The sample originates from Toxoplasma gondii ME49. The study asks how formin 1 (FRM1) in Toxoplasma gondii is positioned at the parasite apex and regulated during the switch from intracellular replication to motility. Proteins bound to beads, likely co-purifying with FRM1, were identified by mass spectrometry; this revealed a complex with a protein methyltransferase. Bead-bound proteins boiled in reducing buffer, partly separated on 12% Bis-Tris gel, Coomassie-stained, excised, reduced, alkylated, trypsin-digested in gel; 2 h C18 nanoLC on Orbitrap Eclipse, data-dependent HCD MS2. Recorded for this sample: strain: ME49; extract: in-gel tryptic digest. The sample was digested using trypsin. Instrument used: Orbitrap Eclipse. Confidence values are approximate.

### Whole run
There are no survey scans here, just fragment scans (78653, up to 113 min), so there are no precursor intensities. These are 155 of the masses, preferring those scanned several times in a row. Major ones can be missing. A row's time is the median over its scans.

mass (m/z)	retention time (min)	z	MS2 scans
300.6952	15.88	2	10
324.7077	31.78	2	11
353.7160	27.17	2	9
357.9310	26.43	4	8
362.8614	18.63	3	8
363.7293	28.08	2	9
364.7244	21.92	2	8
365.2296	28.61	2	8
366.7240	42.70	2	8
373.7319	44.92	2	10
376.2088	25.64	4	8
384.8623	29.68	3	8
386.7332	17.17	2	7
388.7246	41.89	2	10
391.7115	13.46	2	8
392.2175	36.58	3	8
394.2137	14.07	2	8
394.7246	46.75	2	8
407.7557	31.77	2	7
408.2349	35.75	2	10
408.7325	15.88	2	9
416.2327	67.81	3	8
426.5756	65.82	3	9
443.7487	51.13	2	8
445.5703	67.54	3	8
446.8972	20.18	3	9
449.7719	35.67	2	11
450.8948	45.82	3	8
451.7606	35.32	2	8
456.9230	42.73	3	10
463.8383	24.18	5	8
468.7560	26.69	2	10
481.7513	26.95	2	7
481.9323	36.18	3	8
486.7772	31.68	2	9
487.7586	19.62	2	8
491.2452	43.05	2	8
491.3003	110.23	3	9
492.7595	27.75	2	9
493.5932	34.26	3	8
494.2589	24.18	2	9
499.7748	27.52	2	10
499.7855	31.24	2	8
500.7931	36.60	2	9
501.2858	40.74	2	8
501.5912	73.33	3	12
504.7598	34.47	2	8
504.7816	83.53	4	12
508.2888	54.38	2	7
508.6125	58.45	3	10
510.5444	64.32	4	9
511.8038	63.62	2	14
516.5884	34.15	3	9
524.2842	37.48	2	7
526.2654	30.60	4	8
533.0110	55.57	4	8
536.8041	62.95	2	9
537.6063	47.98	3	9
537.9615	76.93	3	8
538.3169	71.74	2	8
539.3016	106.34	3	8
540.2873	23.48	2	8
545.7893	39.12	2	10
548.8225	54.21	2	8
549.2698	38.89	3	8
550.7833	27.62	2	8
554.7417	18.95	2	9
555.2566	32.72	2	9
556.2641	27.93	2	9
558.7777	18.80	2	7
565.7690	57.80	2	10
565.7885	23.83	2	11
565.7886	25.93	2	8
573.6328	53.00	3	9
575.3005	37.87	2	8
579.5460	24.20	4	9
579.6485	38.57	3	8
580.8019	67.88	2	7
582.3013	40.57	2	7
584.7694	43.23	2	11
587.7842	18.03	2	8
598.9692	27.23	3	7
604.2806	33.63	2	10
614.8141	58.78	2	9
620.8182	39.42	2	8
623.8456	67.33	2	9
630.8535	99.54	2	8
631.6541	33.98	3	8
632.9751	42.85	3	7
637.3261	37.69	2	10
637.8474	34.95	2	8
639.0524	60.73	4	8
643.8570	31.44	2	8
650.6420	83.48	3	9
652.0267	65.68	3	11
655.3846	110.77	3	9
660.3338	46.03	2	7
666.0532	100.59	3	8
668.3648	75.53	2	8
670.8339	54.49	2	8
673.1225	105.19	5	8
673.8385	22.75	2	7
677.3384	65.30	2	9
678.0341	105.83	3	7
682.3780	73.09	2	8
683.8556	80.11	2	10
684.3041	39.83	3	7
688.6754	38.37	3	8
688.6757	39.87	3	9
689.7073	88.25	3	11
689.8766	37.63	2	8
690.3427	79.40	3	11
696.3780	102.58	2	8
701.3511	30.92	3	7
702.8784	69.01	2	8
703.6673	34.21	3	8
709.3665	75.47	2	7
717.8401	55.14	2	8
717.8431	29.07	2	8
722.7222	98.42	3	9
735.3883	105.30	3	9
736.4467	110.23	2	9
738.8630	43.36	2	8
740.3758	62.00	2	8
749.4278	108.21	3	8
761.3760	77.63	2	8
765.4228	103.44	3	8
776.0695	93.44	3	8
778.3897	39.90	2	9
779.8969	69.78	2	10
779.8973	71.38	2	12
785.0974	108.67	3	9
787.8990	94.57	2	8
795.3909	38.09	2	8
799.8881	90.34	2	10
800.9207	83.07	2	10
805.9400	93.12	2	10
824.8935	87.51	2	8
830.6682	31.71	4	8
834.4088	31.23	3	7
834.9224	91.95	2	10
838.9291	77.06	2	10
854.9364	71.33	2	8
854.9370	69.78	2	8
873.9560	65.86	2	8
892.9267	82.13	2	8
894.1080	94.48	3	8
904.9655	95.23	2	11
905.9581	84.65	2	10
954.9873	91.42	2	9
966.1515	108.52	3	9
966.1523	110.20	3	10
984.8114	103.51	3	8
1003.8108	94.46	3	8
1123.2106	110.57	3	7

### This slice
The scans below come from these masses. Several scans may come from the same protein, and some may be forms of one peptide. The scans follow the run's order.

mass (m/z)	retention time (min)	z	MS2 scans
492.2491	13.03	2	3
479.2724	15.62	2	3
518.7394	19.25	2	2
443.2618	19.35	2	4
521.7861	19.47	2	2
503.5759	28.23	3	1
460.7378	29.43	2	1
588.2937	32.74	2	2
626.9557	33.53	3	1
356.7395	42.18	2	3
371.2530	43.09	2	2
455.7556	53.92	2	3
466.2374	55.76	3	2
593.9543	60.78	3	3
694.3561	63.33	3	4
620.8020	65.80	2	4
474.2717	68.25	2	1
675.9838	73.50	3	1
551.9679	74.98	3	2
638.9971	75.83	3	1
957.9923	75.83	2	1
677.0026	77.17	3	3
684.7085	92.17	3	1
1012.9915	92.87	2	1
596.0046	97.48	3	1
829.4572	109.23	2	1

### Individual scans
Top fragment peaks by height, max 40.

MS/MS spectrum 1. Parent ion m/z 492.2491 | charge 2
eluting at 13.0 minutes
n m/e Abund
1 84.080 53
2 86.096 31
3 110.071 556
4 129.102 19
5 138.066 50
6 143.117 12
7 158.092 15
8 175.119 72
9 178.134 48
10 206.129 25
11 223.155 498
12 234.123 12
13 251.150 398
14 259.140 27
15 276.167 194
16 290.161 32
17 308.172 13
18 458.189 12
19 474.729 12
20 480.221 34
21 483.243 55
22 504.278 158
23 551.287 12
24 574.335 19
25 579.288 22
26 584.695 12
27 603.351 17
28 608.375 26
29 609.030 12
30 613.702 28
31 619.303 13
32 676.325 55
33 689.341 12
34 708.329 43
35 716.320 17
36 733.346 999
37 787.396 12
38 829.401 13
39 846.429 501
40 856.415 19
Plausible peptides:
- HLGGDVETR [0.99]
Source protein: Phosphatidylserine decarboxylase proenzyme, mitochondrial (TGME49_225550, S8F0R8)
Matched peaks:
mz,ion
86.096,immonium L/I
110.071,immonium H
158.092,y1-NH3
175.119,y1
223.155,a2
251.150,b2
259.140,y2-NH3
276.167,y2
290.161,b3-H2O
308.172,b3
480.221,b5
483.243,prec-H2O^2
504.278,y4
579.288,b6
619.303,y5
676.325,y6
708.329,b7
716.320,y7-NH3
733.346,y7
829.401,y8-NH3
846.429,y8

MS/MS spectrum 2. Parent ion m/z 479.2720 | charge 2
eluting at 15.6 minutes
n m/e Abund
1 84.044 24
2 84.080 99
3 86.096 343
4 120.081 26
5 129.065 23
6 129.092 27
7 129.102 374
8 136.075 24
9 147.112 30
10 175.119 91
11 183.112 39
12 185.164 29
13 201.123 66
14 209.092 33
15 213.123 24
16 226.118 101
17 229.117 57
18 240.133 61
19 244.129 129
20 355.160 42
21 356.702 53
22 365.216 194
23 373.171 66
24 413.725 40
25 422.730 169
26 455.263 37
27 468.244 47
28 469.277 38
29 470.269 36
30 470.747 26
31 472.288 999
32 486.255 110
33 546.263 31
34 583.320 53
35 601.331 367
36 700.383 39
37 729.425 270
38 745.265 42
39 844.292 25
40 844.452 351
Plausible peptides:
- IDKEPSLR [0.99]
Source protein: Phosphatidylserine decarboxylase proenzyme, mitochondrial (TGME49_225550, S8F0R8)
Matched peaks:
mz,ion
84.044,immonium E-H2O
84.080,immonium K-NH3
86.096,immonium L/I
175.119,y1
201.123,a2
229.117,b2
244.129,internal DK
355.160,internal DKE-H2O
356.702,y6-NH3^2
365.216,y6^2
373.171,internal DKE
413.725,y7-H2O^2
422.730,y7^2
455.263,y4-NH3
468.244,b4-H2O
470.269,prec-H2O^2
472.288,y4
486.255,b4
601.331,y5
729.425,y6
844.452,y7

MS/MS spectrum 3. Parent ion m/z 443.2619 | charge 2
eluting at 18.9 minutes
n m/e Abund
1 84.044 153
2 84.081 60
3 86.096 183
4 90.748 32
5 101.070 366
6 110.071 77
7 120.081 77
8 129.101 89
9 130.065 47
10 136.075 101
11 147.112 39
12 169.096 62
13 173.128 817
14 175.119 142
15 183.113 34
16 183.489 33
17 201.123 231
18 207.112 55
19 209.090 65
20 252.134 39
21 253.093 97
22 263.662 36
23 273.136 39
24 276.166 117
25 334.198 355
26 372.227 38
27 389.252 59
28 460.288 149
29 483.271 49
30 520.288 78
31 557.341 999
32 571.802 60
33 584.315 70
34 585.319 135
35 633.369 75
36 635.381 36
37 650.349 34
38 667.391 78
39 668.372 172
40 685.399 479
Plausible peptides:
- TVQPALTR [0.99]
Source protein: Myb family DNA-binding domain-containing protein (TGME49_213890, S8F930)
Matched peaks:
mz,ion
84.044,immonium Q-NH3
86.096,immonium L/I
101.070,immonium Q
169.096,internal PA
173.128,a2
175.119,y1
183.113,b2-H2O
201.123,b2
276.166,y2
334.198,y6-H2O^2
372.227,y3-NH3
389.252,y3
460.288,y4
557.341,y5
667.391,y6-H2O
668.372,y6-NH3
685.399,y6

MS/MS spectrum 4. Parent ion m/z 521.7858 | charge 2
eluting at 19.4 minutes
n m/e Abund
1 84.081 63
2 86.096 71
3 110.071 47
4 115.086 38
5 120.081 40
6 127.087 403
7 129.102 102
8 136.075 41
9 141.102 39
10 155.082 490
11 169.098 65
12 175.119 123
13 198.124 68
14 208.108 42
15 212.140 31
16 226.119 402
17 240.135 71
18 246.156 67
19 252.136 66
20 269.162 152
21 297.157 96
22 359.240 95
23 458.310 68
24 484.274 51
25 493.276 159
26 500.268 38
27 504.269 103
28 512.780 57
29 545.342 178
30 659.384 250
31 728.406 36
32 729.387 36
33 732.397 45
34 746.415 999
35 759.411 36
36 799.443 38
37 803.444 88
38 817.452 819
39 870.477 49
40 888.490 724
Plausible peptides:
- GPAASNSVLAR [0.99]
Source protein: Myb family DNA-binding domain-containing protein (TGME49_213890, S8F930)
Matched peaks:
mz,ion
86.096,immonium L/I
127.087,a2
141.102,internal PA-CO
155.082,b2
169.098,internal PA
175.119,y1
198.124,a3
208.108,b3-H2O
226.119,b3
240.135,internal PAA
246.156,y2
269.162,a4
297.157,b4
359.240,y3
458.310,y4
484.274,y10-H2O^2
493.276,y10^2
512.780,prec-H2O^2
545.342,y5
659.384,y6
728.406,y7-H2O
729.387,y7-NH3
746.415,y7
799.443,y8-H2O
817.452,y8
870.477,y9-H2O
888.490,y9

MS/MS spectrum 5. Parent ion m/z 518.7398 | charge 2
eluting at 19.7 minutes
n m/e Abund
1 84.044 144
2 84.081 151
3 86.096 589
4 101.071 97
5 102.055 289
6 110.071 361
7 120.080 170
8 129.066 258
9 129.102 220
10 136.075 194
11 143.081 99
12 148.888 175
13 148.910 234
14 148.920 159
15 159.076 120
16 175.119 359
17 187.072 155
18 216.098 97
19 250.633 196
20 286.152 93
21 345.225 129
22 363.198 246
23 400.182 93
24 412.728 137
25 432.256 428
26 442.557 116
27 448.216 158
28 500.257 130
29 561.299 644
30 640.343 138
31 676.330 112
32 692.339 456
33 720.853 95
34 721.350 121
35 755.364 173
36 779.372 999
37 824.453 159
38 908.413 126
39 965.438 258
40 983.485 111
Plausible peptides:
- AGESMESGLR [0.99]
Source protein: Uracil phosphoribosyltransferase (uprt, Q26998)
Matched peaks:
mz,ion
84.044,immonium E-H2O
86.096,immonium L/I
101.071,a2
102.055,immonium E
129.066,b2
159.076,internal GE-CO
175.119,y1
187.072,internal GE
345.225,y3
432.256,y4
561.299,y5
692.339,y6
779.372,y7
908.413,y8
965.438,y9

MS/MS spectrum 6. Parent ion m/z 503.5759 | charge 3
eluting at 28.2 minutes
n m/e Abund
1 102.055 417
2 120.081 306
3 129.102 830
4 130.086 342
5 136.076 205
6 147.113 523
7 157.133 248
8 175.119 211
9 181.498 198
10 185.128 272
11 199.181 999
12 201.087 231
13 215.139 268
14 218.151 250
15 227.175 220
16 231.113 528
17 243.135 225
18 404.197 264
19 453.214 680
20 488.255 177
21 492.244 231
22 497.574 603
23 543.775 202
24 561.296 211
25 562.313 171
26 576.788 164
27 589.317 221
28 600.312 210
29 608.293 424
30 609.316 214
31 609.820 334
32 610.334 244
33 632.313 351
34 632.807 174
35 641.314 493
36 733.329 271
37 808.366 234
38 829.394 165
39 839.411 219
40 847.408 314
Plausible peptides:
- QFEEKEEEELAK [0.90]
Source protein: Myb family DNA-binding domain-containing protein (TGME49_213890, S8F930)
Matched peaks:
mz,ion
102.055,immonium E
120.081,immonium F
129.102,y1-H2O
130.086,y1-NH3
147.113,y1
218.151,y2
488.255,y8^2
497.574,prec-H2O^3
543.775,y9-H2O^2
589.317,y5
608.293,y10-H2O^2
829.394,y7-H2O
847.408,y7

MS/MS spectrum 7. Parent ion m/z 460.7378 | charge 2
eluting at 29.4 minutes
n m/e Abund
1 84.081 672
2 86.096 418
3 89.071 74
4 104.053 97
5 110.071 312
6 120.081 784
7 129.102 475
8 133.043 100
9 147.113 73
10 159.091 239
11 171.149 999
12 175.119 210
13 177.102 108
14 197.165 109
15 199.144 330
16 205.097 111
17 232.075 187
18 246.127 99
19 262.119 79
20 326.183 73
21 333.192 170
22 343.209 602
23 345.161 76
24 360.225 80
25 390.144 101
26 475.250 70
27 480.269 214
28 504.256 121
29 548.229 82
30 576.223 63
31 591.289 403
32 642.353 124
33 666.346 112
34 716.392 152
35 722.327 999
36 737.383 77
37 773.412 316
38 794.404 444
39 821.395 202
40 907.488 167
Plausible peptides:
- VVMSGNWK [0.99]
Source protein: Phosphatidylserine decarboxylase proenzyme, mitochondrial (TGME49_225550, S8F0R8)
Matched peaks:
mz,ion
84.081,immonium K-NH3
104.053,immonium M
129.102,y1-H2O
147.113,y1
159.091,immonium W
171.149,a2
199.144,b2
333.192,y2
390.144,internal MSGN
504.256,y4
591.289,y5
722.327,y6
821.395,y7
Likely co-fragmented peptide: KIAC[+57.0215]IGAWHPAR [z=3] - y1 175.119, y3 343.209, y4 480.269, y5 666.346, y6 737.383, y7 794.404, y8 907.488

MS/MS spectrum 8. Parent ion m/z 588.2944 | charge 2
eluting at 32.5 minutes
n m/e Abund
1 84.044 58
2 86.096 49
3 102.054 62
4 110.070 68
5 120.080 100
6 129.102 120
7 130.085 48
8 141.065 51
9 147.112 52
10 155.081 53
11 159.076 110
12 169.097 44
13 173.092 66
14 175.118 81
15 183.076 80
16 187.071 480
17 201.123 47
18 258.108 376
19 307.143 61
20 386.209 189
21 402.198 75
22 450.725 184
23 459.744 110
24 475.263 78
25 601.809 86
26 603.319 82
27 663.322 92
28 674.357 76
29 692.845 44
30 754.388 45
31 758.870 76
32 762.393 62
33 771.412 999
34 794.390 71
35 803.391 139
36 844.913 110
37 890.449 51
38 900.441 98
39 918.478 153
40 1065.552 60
Plausible peptides:
- DAAFPAQGGVSR [0.99]
Source protein: Myb family DNA-binding domain-containing protein (TGME49_213890, S8F930)
Matched peaks:
mz,ion
84.044,immonium Q-NH3
120.080,immonium F
159.076,a2
169.097,internal PA
175.118,y1
187.071,b2
258.108,b3
386.209,y8^2
459.744,y9^2
475.263,y5
603.319,y6
674.357,y7
754.388,y8-NH3
771.412,y8
918.478,y9

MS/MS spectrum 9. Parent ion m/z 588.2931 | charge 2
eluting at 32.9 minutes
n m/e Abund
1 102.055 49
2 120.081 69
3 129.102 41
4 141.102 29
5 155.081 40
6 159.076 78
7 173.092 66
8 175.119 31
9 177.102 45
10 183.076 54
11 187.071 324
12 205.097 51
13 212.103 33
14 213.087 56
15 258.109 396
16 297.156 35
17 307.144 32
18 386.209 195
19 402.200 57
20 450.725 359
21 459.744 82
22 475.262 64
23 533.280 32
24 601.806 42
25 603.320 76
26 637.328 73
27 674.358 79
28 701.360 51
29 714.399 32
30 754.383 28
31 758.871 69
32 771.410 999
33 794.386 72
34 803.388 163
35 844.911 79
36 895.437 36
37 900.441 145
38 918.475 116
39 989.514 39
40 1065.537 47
The same precursor as scan 8 and at about the same time. The peaks in common include that scan's y1, y5, y6, y7, y8, y8^2, y9 and y9^2.
Plausible peptides:
- DAAFPAQGGVSR [0.99]
Source protein: Myb family DNA-binding domain-containing protein (TGME49_213890, S8F930)
Matched peaks:
mz,ion
120.081,immonium F
159.076,a2
175.119,y1
187.071,b2
258.109,b3
297.156,internal PAQ
386.209,y8^2
459.744,y9^2
475.262,y5
603.320,y6
674.358,y7
754.383,y8-NH3
771.410,y8
918.475,y9
989.514,y10

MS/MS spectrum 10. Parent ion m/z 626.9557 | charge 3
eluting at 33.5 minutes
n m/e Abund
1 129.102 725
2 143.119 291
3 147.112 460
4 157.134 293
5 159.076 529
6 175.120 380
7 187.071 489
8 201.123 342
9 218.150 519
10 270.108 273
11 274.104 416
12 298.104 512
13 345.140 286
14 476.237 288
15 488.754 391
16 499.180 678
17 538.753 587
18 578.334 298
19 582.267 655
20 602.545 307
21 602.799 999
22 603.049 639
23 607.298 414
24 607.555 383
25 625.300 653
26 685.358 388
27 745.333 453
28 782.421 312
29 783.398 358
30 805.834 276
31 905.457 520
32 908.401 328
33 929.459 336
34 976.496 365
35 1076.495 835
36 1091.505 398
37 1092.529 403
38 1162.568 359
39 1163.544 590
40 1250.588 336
Plausible peptides:
- QGESDISADASDVKEEAK [0.90]
Source protein: Myb family DNA-binding domain-containing protein (TGME49_213890, S8F930)
Matched peaks:
mz,ion
129.102,y1-H2O
147.112,y1
201.123,y2-NH3
218.150,y2
274.104,internal GES
298.104,b3-NH3
345.140,internal SADA
476.237,y4
488.754,y9^2
499.180,b5-H2O
625.300,y12^2
905.457,y8
976.496,y9
1091.505,y10
1162.568,y11

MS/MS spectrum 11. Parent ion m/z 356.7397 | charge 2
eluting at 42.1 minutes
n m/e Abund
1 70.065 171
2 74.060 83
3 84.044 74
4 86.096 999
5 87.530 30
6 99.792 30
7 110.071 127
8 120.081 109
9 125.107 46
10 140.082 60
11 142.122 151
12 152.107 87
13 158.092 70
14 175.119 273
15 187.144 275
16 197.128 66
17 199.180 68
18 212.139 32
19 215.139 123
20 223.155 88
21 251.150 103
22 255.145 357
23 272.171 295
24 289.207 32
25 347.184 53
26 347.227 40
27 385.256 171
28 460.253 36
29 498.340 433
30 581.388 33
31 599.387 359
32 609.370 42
Plausible peptides: no reliable match

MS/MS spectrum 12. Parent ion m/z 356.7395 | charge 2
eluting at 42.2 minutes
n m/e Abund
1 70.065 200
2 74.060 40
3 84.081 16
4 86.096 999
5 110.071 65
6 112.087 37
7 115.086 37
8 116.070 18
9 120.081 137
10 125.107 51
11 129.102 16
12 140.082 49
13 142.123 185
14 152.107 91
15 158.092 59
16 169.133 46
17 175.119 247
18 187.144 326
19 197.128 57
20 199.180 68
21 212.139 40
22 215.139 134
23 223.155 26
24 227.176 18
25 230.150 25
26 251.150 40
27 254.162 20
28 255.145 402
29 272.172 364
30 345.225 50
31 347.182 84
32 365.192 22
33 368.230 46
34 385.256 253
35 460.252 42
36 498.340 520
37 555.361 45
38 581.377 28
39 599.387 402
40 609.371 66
Plausible peptides: unidentified

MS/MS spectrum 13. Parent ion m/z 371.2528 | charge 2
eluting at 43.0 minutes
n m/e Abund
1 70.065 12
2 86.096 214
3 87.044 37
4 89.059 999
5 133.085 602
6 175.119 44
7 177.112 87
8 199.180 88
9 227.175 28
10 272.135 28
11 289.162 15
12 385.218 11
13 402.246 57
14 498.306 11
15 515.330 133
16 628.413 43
Plausible peptides:
- LLLAVGR [0.99]
Source protein: Sulfite oxidase, putative (TGME49_295720, A0A125YP64)
Matched peaks:
mz,ion
86.096,immonium L/I
175.119,y1
199.180,a2
227.175,b2
385.218,y4-NH3
402.246,y4
498.306,y5-NH3
515.330,y5
628.413,y6

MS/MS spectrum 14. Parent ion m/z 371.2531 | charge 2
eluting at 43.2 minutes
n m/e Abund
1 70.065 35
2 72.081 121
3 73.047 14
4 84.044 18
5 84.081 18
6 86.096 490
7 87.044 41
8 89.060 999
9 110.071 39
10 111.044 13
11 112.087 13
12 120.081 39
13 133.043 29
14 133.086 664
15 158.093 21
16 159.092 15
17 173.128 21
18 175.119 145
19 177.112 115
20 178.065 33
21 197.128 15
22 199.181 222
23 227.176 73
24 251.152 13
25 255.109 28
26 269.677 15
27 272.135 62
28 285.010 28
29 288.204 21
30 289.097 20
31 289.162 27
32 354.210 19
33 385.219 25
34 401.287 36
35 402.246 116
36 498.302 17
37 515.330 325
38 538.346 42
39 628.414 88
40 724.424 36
The same precursor as scan 13 and at about the same time. The peaks in common include scan 13's b2, y1, y4, y5 and y6.
Plausible peptides:
- LLLAVGR [0.95]
Source protein: Sulfite oxidase, putative (TGME49_295720, A0A125YP64)
Matched peaks:
mz,ion
72.081,immonium V
86.096,immonium L/I
112.087,immonium R-NH3
158.093,y1-NH3
175.119,y1
199.181,a2
227.176,b2
385.219,y4-NH3
402.246,y4
498.302,y5-NH3
515.330,y5
628.414,y6

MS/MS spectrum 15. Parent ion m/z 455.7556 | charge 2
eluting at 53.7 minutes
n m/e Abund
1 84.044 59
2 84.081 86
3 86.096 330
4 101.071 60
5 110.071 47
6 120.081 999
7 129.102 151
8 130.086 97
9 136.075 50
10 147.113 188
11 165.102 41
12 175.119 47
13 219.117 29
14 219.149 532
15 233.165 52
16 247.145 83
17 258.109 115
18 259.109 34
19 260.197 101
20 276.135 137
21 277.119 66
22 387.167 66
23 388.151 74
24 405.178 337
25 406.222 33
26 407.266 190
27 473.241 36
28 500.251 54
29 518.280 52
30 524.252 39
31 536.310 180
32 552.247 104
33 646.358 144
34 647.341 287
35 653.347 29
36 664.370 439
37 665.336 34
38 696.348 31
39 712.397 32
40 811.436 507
Plausible peptides: no confident match

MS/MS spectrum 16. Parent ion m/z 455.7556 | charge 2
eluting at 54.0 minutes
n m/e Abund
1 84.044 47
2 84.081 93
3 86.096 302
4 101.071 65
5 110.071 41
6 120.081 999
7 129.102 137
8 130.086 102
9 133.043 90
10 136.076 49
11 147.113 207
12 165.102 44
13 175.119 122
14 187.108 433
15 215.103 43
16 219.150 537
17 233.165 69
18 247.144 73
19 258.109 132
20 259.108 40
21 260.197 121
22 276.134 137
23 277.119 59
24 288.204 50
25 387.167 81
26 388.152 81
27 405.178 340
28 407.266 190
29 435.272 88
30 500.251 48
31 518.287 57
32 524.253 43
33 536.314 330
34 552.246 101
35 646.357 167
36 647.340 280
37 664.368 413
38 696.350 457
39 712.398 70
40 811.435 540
Plausible peptides: no reliable match

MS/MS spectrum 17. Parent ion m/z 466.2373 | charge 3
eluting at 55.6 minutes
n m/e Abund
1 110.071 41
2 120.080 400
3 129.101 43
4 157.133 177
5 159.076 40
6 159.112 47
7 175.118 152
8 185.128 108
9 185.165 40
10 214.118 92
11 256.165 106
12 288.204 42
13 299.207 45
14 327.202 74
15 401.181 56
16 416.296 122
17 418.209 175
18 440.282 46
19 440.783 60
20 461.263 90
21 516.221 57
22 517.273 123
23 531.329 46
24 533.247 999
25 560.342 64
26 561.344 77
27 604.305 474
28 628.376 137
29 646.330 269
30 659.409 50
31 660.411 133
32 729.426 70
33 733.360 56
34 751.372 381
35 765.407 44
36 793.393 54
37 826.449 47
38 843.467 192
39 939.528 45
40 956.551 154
Plausible peptides:
- RFNDIFSVNER [0.99]
Source protein: Phosphatidylserine decarboxylase proenzyme, mitochondrial (TGME49_225550, S8F0R8)
Matched peaks:
mz,ion
120.080,immonium F
175.118,y1
214.118,internal VN
401.181,y3-NH3
516.221,b4-NH3
517.273,y4
533.247,b4
604.305,y5
646.330,b5
733.360,y6-H2O
751.372,y6
765.407,a6
793.393,b6

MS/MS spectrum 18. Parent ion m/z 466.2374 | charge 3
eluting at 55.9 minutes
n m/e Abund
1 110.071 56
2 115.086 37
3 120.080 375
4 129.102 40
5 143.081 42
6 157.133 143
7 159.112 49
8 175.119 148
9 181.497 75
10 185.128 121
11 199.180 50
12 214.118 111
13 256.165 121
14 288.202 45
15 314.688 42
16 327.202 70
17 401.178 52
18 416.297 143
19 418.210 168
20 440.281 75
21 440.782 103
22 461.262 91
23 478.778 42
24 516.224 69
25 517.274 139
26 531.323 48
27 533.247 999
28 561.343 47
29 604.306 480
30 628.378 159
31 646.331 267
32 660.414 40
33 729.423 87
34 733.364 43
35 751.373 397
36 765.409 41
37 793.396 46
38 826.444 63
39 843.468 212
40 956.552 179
The same precursor as scan 17 and at about the same time. The peaks in common include that scan's b4, b5, b6, y1, y4, y5 and y6.
Plausible peptides:
- RFNDIFSVNER [0.99]
Source protein: Phosphatidylserine decarboxylase proenzyme, mitochondrial (TGME49_225550, S8F0R8)
Matched peaks:
mz,ion
120.080,immonium F
175.119,y1
214.118,internal VN
401.178,y3-NH3
516.224,b4-NH3
517.274,y4
533.247,b4
604.306,y5
646.331,b5
733.364,y6-H2O
751.373,y6
765.409,a6
793.396,b6

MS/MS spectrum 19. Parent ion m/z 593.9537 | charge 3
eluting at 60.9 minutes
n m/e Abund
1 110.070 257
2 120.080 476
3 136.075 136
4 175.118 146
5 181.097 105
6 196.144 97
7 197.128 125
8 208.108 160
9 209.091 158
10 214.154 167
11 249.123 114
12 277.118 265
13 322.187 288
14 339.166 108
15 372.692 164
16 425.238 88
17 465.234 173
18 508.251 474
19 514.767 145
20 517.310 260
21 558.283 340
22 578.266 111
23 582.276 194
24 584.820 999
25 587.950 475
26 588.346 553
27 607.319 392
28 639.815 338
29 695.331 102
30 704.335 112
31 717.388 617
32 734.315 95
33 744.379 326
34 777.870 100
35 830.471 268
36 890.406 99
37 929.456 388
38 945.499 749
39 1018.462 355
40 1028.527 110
Plausible peptides:
- QPFEYSVGQHVGEFR [0.99]
Source protein: Phosphatidylserine decarboxylase proenzyme, mitochondrial (TGME49_225550, S8F0R8)
Matched peaks:
mz,ion
110.070,immonium H
120.080,immonium F
136.075,immonium Y
175.118,y1
208.108,b2-H2O
209.091,b2-NH3
249.123,internal FE-CO
277.118,internal FE
322.187,y2
372.692,y6^2
465.234,y8^2
508.251,y4
514.767,y9^2
558.283,y10^2
578.266,b10-H2O^2
587.950,prec-H2O^3
607.319,y5
639.815,y11^2
695.331,y12-H2O^2
704.335,y12^2
734.315,b6-H2O
744.379,y6
777.870,y13^2
890.406,b8-H2O
929.456,y8
1018.462,b9-H2O
1028.527,y9
Likely co-fragmented peptide: QLDLEASAALR [z=2] - y5 517.310, y6 588.346, y7 717.388, y8 830.471, y9 945.499

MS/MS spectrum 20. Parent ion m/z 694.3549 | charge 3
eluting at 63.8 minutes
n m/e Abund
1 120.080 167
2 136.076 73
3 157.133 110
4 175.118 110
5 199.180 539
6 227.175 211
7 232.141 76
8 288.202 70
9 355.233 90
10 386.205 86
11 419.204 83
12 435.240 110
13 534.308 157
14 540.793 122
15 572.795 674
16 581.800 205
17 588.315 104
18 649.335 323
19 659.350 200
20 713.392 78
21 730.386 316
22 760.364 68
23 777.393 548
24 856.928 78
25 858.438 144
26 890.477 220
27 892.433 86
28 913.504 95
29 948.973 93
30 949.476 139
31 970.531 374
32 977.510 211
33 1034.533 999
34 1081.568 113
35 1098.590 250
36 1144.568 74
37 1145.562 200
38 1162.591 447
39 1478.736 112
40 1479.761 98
Plausible peptides:
- LAPSPHPTQFFQAAQVEGR [0.99]
Source protein: Myb family DNA-binding domain-containing protein (TGME49_213890, S8F930)
Matched peaks:
mz,ion
120.080,immonium F
157.133,a2
175.118,y1
232.141,y2
588.315,y5
659.350,y6
730.386,y7
856.928,y15^2
858.438,y8
948.973,y17^2
949.476,y17^2+i
1478.736,y13
Likely co-fragmented peptide: LIQGSLQDVM[+15.9949]IR [z=2] - b2 227.175, y2 288.202, b3 355.233, y3 435.240, y4 534.308, y5 649.335, y6 777.393, y7 890.477, y8 977.510, y9 1034.533, y10 1162.591

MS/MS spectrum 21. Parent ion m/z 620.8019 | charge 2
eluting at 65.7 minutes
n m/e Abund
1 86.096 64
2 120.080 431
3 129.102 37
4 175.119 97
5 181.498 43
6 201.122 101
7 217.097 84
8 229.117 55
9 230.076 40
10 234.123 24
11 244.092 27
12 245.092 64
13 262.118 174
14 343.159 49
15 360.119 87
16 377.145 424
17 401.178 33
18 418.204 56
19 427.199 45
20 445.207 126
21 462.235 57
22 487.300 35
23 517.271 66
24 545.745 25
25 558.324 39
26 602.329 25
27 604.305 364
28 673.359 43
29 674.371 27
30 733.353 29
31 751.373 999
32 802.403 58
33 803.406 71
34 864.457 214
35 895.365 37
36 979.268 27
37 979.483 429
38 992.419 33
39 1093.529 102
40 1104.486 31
Compared with scan 17, this peptide measures about 156.10 Da lighter. Recurring here: that scan's y1, y4, y5 and y6. Shifted by that mass: that scan's b4 to 377.145 (b3 here).
Plausible peptides:
- FNDIFSVNER [0.99]
Source protein: Phosphatidylserine decarboxylase proenzyme, mitochondrial (TGME49_225550, S8F0R8)
Matched peaks:
mz,ion
86.096,immonium L/I
120.080,immonium F
175.119,y1
201.122,internal DI-CO
229.117,internal DI
230.076,internal ND
234.123,a2
244.092,internal NE
245.092,b2-NH3
262.118,b2
343.159,internal NDI
360.119,b3-NH3
377.145,b3
401.178,y3-NH3
418.204,y3
517.271,y4
604.305,y5
751.373,y6
864.457,y7
979.483,y8
1093.529,y9

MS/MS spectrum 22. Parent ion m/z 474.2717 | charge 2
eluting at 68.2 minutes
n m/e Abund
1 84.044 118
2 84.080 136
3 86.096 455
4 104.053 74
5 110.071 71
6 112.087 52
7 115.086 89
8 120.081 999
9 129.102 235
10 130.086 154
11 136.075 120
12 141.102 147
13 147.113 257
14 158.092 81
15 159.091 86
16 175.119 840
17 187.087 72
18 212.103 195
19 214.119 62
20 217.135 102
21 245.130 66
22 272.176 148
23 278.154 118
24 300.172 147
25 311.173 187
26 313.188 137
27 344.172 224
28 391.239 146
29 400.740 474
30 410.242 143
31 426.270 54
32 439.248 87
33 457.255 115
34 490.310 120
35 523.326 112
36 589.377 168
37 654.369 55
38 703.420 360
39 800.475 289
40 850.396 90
Plausible peptides:
- FPNVVLMK [0.99]
Source protein: Uracil phosphoribosyltransferase (uprt, Q26998)
Matched peaks:
mz,ion
84.080,immonium K-NH3
86.096,immonium L/I
104.053,immonium M
120.081,immonium F
129.102,y1-H2O
130.086,y1-NH3
147.113,y1
212.103,internal PN
214.119,internal NV
217.135,a2
245.130,b2
278.154,y2
311.173,internal PNV
313.188,internal NVV
391.239,y3
400.740,y7^2
410.242,internal PNVV
426.270,internal NVVL
490.310,y4
523.326,internal PNVVL
589.377,y5
654.369,internal PNVVLM
703.420,y6
800.475,y7

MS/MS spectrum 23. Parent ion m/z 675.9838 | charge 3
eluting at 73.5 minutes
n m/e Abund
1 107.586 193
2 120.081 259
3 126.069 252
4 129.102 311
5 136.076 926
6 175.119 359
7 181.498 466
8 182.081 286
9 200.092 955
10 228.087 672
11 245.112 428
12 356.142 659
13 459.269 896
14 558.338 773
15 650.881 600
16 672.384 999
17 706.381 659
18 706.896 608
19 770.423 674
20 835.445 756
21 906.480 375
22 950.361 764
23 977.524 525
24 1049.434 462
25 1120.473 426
Plausible peptides:
- YGC[+57.0215]MHMVAVAAYNVGNIR [0.90]
Source protein: Phosphatidylserine decarboxylase proenzyme, mitochondrial (TGME49_225550, S8F0R8)
Matched peaks:
mz,ion
136.076,immonium Y
175.119,y1
459.269,y4
558.338,y5
672.384,y6
835.445,y7
906.480,y8
950.361,b8
977.524,y9
1049.434,b9
1120.473,b10

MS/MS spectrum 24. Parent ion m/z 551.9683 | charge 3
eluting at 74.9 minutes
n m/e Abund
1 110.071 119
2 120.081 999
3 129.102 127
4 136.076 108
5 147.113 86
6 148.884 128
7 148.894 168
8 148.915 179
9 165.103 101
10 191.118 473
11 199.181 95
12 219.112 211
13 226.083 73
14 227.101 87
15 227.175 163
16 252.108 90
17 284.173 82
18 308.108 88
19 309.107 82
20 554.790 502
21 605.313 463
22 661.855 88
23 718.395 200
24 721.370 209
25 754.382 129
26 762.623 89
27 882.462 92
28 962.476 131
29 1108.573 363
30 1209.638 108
Plausible peptides:
- AFLITPEKEYPFAK [0.99]
Source protein: Myb family DNA-binding domain-containing protein (TGME49_213890, S8F930)
Matched peaks:
mz,ion
120.081,immonium F
129.102,y1-H2O
136.076,immonium Y
147.113,y1
191.118,a2
199.181,internal LI-CO
219.112,b2
227.101,internal PE
227.175,internal LI
554.790,y9^2
605.313,y10^2
661.855,y11^2
718.395,y12^2
754.382,y6
882.462,y7
1108.573,y9

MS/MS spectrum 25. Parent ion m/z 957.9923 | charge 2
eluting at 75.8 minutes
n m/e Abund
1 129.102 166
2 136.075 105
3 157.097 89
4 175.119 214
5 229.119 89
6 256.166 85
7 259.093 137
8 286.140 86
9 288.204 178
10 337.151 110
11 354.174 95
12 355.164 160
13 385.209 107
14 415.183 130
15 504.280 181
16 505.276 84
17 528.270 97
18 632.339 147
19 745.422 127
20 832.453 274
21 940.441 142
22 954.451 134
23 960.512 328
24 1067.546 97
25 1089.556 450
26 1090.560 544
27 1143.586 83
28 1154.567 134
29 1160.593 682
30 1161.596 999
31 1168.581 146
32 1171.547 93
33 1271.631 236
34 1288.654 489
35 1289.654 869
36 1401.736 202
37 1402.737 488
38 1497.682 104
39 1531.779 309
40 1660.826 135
Plausible peptides:
- VGVEELQAEQSLQSEIR [0.99]
Source protein: Myb family DNA-binding domain-containing protein (TGME49_213890, S8F930)
Matched peaks:
mz,ion
129.102,a2
157.097,b2
175.119,y1
229.119,internal VE
256.166,b3
259.093,internal EE
286.140,internal GVE
288.204,y2
385.209,b4
415.183,internal GVEE
504.280,y4
632.339,y5
745.422,y6
832.453,y7
960.512,y8
1089.556,y9
1090.560,y9+i
1160.593,y10
1271.631,y11-NH3
1288.654,y11
1401.736,y12

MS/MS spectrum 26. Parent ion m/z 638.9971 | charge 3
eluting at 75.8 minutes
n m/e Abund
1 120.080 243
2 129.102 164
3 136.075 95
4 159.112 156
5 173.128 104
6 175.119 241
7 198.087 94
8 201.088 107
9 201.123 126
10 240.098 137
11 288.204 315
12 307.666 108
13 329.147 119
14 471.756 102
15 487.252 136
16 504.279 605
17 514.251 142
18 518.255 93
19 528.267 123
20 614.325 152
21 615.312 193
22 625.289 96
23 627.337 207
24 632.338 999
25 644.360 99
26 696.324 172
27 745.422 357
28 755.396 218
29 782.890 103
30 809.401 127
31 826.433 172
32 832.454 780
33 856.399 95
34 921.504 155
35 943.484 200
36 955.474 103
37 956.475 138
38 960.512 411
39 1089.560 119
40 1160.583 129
The same neutral mass as scan 25, in a different charge state and at about the same time. The peaks in common include that scan's y2, y4, y5, y6, y7, y8, y9 and y10.
Plausible peptides:
- VGVEELQAEQSLQSEIR [0.99]
Source protein: Myb family DNA-binding domain-containing protein (TGME49_213890, S8F930)
Matched peaks:
mz,ion
129.102,a2
173.128,internal SL-CO
175.119,y1
201.088,internal AE
201.123,internal SL
288.204,y2
307.666,y5-H2O^2
329.147,internal QAE
471.756,y8-H2O^2
487.252,y4-NH3
504.279,y4
514.251,b5
614.325,y5-H2O
615.312,y5-NH3
627.337,b6
632.338,y5
745.422,y6
755.396,b7
809.401,b8-NH3
826.433,b8
832.454,y7
943.484,y8-NH3
955.474,b9
960.512,y8
1089.560,y9
1160.583,y10

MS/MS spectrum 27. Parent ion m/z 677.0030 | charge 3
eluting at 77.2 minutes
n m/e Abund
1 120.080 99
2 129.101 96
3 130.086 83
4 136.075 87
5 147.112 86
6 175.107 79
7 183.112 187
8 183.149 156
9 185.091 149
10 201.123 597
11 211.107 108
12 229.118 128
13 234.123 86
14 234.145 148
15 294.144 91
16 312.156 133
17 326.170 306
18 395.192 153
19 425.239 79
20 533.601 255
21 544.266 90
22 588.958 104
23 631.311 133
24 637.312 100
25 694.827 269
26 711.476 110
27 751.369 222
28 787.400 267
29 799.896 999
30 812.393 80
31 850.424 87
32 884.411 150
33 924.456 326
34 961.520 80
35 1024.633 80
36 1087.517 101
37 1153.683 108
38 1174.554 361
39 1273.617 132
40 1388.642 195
Plausible peptides:
- EVTTPLDVSYHGVSFYSK [0.99]
Source protein: Uracil phosphoribosyltransferase (uprt, Q26998)
Matched peaks:
mz,ion
120.080,immonium F
129.101,y1-H2O
130.086,y1-NH3
136.075,immonium Y
147.112,y1
201.123,a2
211.107,b2-H2O
229.118,b2
234.145,y2
312.156,b3-H2O
326.170,internal PLD
425.239,internal PLDV
631.311,y5
637.312,y11^2
694.827,y12^2
751.369,y13^2
787.400,y7
799.896,y14^2
850.424,y15^2
924.456,y8
1087.517,y9
1174.554,y10
1273.617,y11
1388.642,y12

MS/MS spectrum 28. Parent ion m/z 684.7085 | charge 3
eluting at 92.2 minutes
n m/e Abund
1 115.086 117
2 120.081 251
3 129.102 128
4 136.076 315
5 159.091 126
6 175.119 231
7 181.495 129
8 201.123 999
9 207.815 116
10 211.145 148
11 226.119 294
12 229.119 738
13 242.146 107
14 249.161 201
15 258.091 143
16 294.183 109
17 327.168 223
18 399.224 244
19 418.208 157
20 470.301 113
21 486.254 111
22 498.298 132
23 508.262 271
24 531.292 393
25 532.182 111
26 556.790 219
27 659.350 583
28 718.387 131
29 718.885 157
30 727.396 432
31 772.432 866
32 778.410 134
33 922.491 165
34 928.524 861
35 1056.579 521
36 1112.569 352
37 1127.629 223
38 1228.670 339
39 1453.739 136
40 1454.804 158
Plausible peptides:
- DLLGVTPQTAQGVLQLNER [0.99]
Source protein: Myb family DNA-binding domain-containing protein (TGME49_213890, S8F930)
Matched peaks:
mz,ion
175.119,y1
201.123,a2
226.119,internal PQ
229.119,b2
327.168,internal TPQ
399.224,b4
418.208,y3
470.301,a5
498.298,b5
531.292,y4
659.350,y5
718.387,y13-H2O^2
718.885,y13-NH3^2
727.396,y13^2
772.432,y6
928.524,y8
1056.579,y9
1127.629,y10
1228.670,y11

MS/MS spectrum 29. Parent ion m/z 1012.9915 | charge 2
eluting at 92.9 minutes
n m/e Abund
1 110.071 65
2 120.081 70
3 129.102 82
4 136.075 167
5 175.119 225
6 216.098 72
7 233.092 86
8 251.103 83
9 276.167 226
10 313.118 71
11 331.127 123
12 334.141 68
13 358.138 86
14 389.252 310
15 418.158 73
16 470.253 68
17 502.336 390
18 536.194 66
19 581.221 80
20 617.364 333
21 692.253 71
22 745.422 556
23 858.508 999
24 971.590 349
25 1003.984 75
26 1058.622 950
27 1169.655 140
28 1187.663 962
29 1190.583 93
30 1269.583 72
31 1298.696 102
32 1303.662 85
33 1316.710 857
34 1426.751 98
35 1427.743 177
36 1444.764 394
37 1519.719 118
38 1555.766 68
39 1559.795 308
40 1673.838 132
Plausible peptides:
- YSTNDQEESILQDIITR [0.99]
Source protein: Uracil phosphoribosyltransferase (uprt, Q26998)
Matched peaks:
mz,ion
136.075,immonium Y
175.119,y1
216.098,internal TN
233.092,b2-H2O
251.103,b2
276.167,y2
331.127,internal TND
334.141,b3-H2O
358.138,internal NDQ
389.252,y3
418.158,internal STND
502.336,y4
581.221,b5
617.364,y5
692.253,b6-NH3
745.422,y6
858.508,y7
971.590,y8
1003.984,prec-H2O^2
1058.622,y9
1169.655,y10-H2O
1187.663,y10
1298.696,y11-H2O
1316.710,y11
1426.751,y12-H2O
1427.743,y12-NH3
1444.764,y12
1559.795,y13
1673.838,y14

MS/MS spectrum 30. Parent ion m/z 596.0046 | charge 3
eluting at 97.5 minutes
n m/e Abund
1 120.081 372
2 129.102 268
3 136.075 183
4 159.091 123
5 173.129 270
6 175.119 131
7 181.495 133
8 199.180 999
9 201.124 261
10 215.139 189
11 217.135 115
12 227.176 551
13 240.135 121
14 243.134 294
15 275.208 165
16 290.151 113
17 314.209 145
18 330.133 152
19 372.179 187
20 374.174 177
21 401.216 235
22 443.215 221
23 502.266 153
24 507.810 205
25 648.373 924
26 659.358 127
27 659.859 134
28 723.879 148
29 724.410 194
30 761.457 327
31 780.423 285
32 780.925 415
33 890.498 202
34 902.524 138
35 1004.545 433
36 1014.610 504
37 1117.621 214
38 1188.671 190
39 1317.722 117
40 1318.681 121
Plausible peptides:
- LLIEEALNELPFEKK [0.99]
Source protein: Uracil phosphoribosyltransferase (uprt, Q26998)
Matched peaks:
mz,ion
120.081,immonium F
129.102,y1-H2O
199.180,a2
215.139,internal IE-CO
227.176,b2
243.134,internal IE
275.208,y2
330.133,internal EEA
372.179,internal IEE
374.174,internal PFE
443.215,internal IEEA
502.266,internal PFEK
648.373,y5
659.358,y11^2
659.859,y11^2+i
723.879,y12^2
761.457,y6
780.423,y13^2
780.925,y13^2+i
890.498,y7
1004.545,y8
1117.621,y9
1188.671,y10
1317.722,y11

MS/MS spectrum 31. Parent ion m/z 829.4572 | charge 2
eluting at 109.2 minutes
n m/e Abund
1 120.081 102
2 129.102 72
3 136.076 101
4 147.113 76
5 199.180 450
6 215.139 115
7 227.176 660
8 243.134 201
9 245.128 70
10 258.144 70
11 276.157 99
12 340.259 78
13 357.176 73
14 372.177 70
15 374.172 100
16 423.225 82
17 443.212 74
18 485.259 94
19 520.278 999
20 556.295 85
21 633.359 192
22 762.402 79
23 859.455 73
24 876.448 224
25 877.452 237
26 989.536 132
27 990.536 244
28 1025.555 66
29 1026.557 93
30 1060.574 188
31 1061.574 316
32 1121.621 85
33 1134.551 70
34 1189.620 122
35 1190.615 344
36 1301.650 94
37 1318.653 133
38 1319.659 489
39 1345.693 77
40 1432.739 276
Compared with scan 30, the neutral mass is about 128.09 Da lighter. Shared peaks include scan 30's b2. Moved by the same mass: scan 30's y2 to 147.113 (y1 here), y5 to 520.278 (y4 here), y6 to 633.359 (y5 here), y7 to 762.402 (y6 here), y8 to 876.448 (y7 here).
Plausible peptides:
- LLIEEALNELPFEK [0.99]
Source protein: Uracil phosphoribosyltransferase (uprt, Q26998)
Matched peaks:
mz,ion
120.081,immonium F
129.102,y1-H2O
147.113,y1
199.180,a2
215.139,internal IE-CO
227.176,b2
243.134,internal IE
245.128,internal PF
258.144,y2-H2O
276.157,y2
340.259,b3
357.176,internal LNE
372.177,internal IEE
374.172,internal PFE
423.225,y3
443.212,internal IEEA
485.259,internal LIEE
520.278,y4
633.359,y5
762.402,y6
876.448,y7
877.452,y7+i
989.536,y8
1025.555,b9
1060.574,y9
1121.621,b10-NH3
1189.620,y10
1301.650,y11-NH3
1318.653,y11

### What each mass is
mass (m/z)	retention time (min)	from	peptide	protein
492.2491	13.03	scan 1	HLGGDVETR	Phosphatidylserine decarboxylase proenzyme, mitochondrial (S8F0R8)
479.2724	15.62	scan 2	IDKEPSLR	Phosphatidylserine decarboxylase proenzyme, mitochondrial (S8F0R8)
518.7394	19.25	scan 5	AGESMESGLR	uprt
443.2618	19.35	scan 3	TVQPALTR	Myb family DNA-binding domain-containing protein (S8F930)
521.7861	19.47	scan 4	GPAASNSVLAR	Myb family DNA-binding domain-containing protein (S8F930)
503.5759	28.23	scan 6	QFEEKEEEELAK	Myb family DNA-binding domain-containing protein (S8F930)
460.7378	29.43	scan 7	VVMSGNWK	Phosphatidylserine decarboxylase proenzyme, mitochondrial (S8F0R8)
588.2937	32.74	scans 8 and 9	DAAFPAQGGVSR	Myb family DNA-binding domain-containing protein (S8F930)
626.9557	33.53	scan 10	QGESDISADASDVKEEAK	Myb family DNA-binding domain-containing protein (S8F930)
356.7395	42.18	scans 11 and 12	not assigned	-
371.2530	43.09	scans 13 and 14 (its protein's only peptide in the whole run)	LLLAVGR	Sulfite oxidase, putative (A0A125YP64) (rests on one peptide)
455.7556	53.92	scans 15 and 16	not assigned	-
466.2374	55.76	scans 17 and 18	RFNDIFSVNER	Phosphatidylserine decarboxylase proenzyme, mitochondrial (S8F0R8)
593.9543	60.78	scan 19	QPFEYSVGQHVGEFR	Phosphatidylserine decarboxylase proenzyme, mitochondrial (S8F0R8)
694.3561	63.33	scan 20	LAPSPHPTQFFQAAQVEGR	Myb family DNA-binding domain-containing protein (S8F930)
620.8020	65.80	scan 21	FNDIFSVNER	Phosphatidylserine decarboxylase proenzyme, mitochondrial (S8F0R8)
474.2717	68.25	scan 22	FPNVVLMK	uprt
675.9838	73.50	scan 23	YGC[+57.0215]MHMVAVAAYNVGNIR	Phosphatidylserine decarboxylase proenzyme, mitochondrial (S8F0R8)
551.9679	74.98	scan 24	AFLITPEKEYPFAK	Myb family DNA-binding domain-containing protein (S8F930)
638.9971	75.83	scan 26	VGVEELQAEQSLQSEIR	Myb family DNA-binding domain-containing protein (S8F930)
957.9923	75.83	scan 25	VGVEELQAEQSLQSEIR	Myb family DNA-binding domain-containing protein (S8F930)
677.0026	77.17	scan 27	EVTTPLDVSYHGVSFYSK	uprt
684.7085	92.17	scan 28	DLLGVTPQTAQGVLQLNER	Myb family DNA-binding domain-containing protein (S8F930)
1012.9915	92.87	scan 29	YSTNDQEESILQDIITR	uprt
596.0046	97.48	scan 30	LLIEEALNELPFEKK	uprt
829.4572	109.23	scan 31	LLIEEALNELPFEK	uprt

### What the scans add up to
- Scans 1, 2, 7, 17, 18, 19, 21 and 23: 7 peptides of Phosphatidylserine decarboxylase proenzyme, mitochondrial (TGME49_225550, S8F0R8). These scans cover residues 295-339, 349-357 and 362-376 of its 427 residues.
- Scans 3, 4, 6, 8, 9, 10, 20, 24, 25, 26 and 28: 9 peptides of Myb family DNA-binding domain-containing protein (TGME49_213890, S8F930). These scans cover residues 110-128, 276-293, 324-337, 342-349, 415-437, 470-486, 651-669 and 686-697 of its 1126 residues.
- Scans 5, 22, 27, 29, 30 and 31: 6 peptides of Uracil phosphoribosyltransferase (uprt, Q26998). These scans cover residues 16-40, 72-104 and 113-122 of its 244 residues.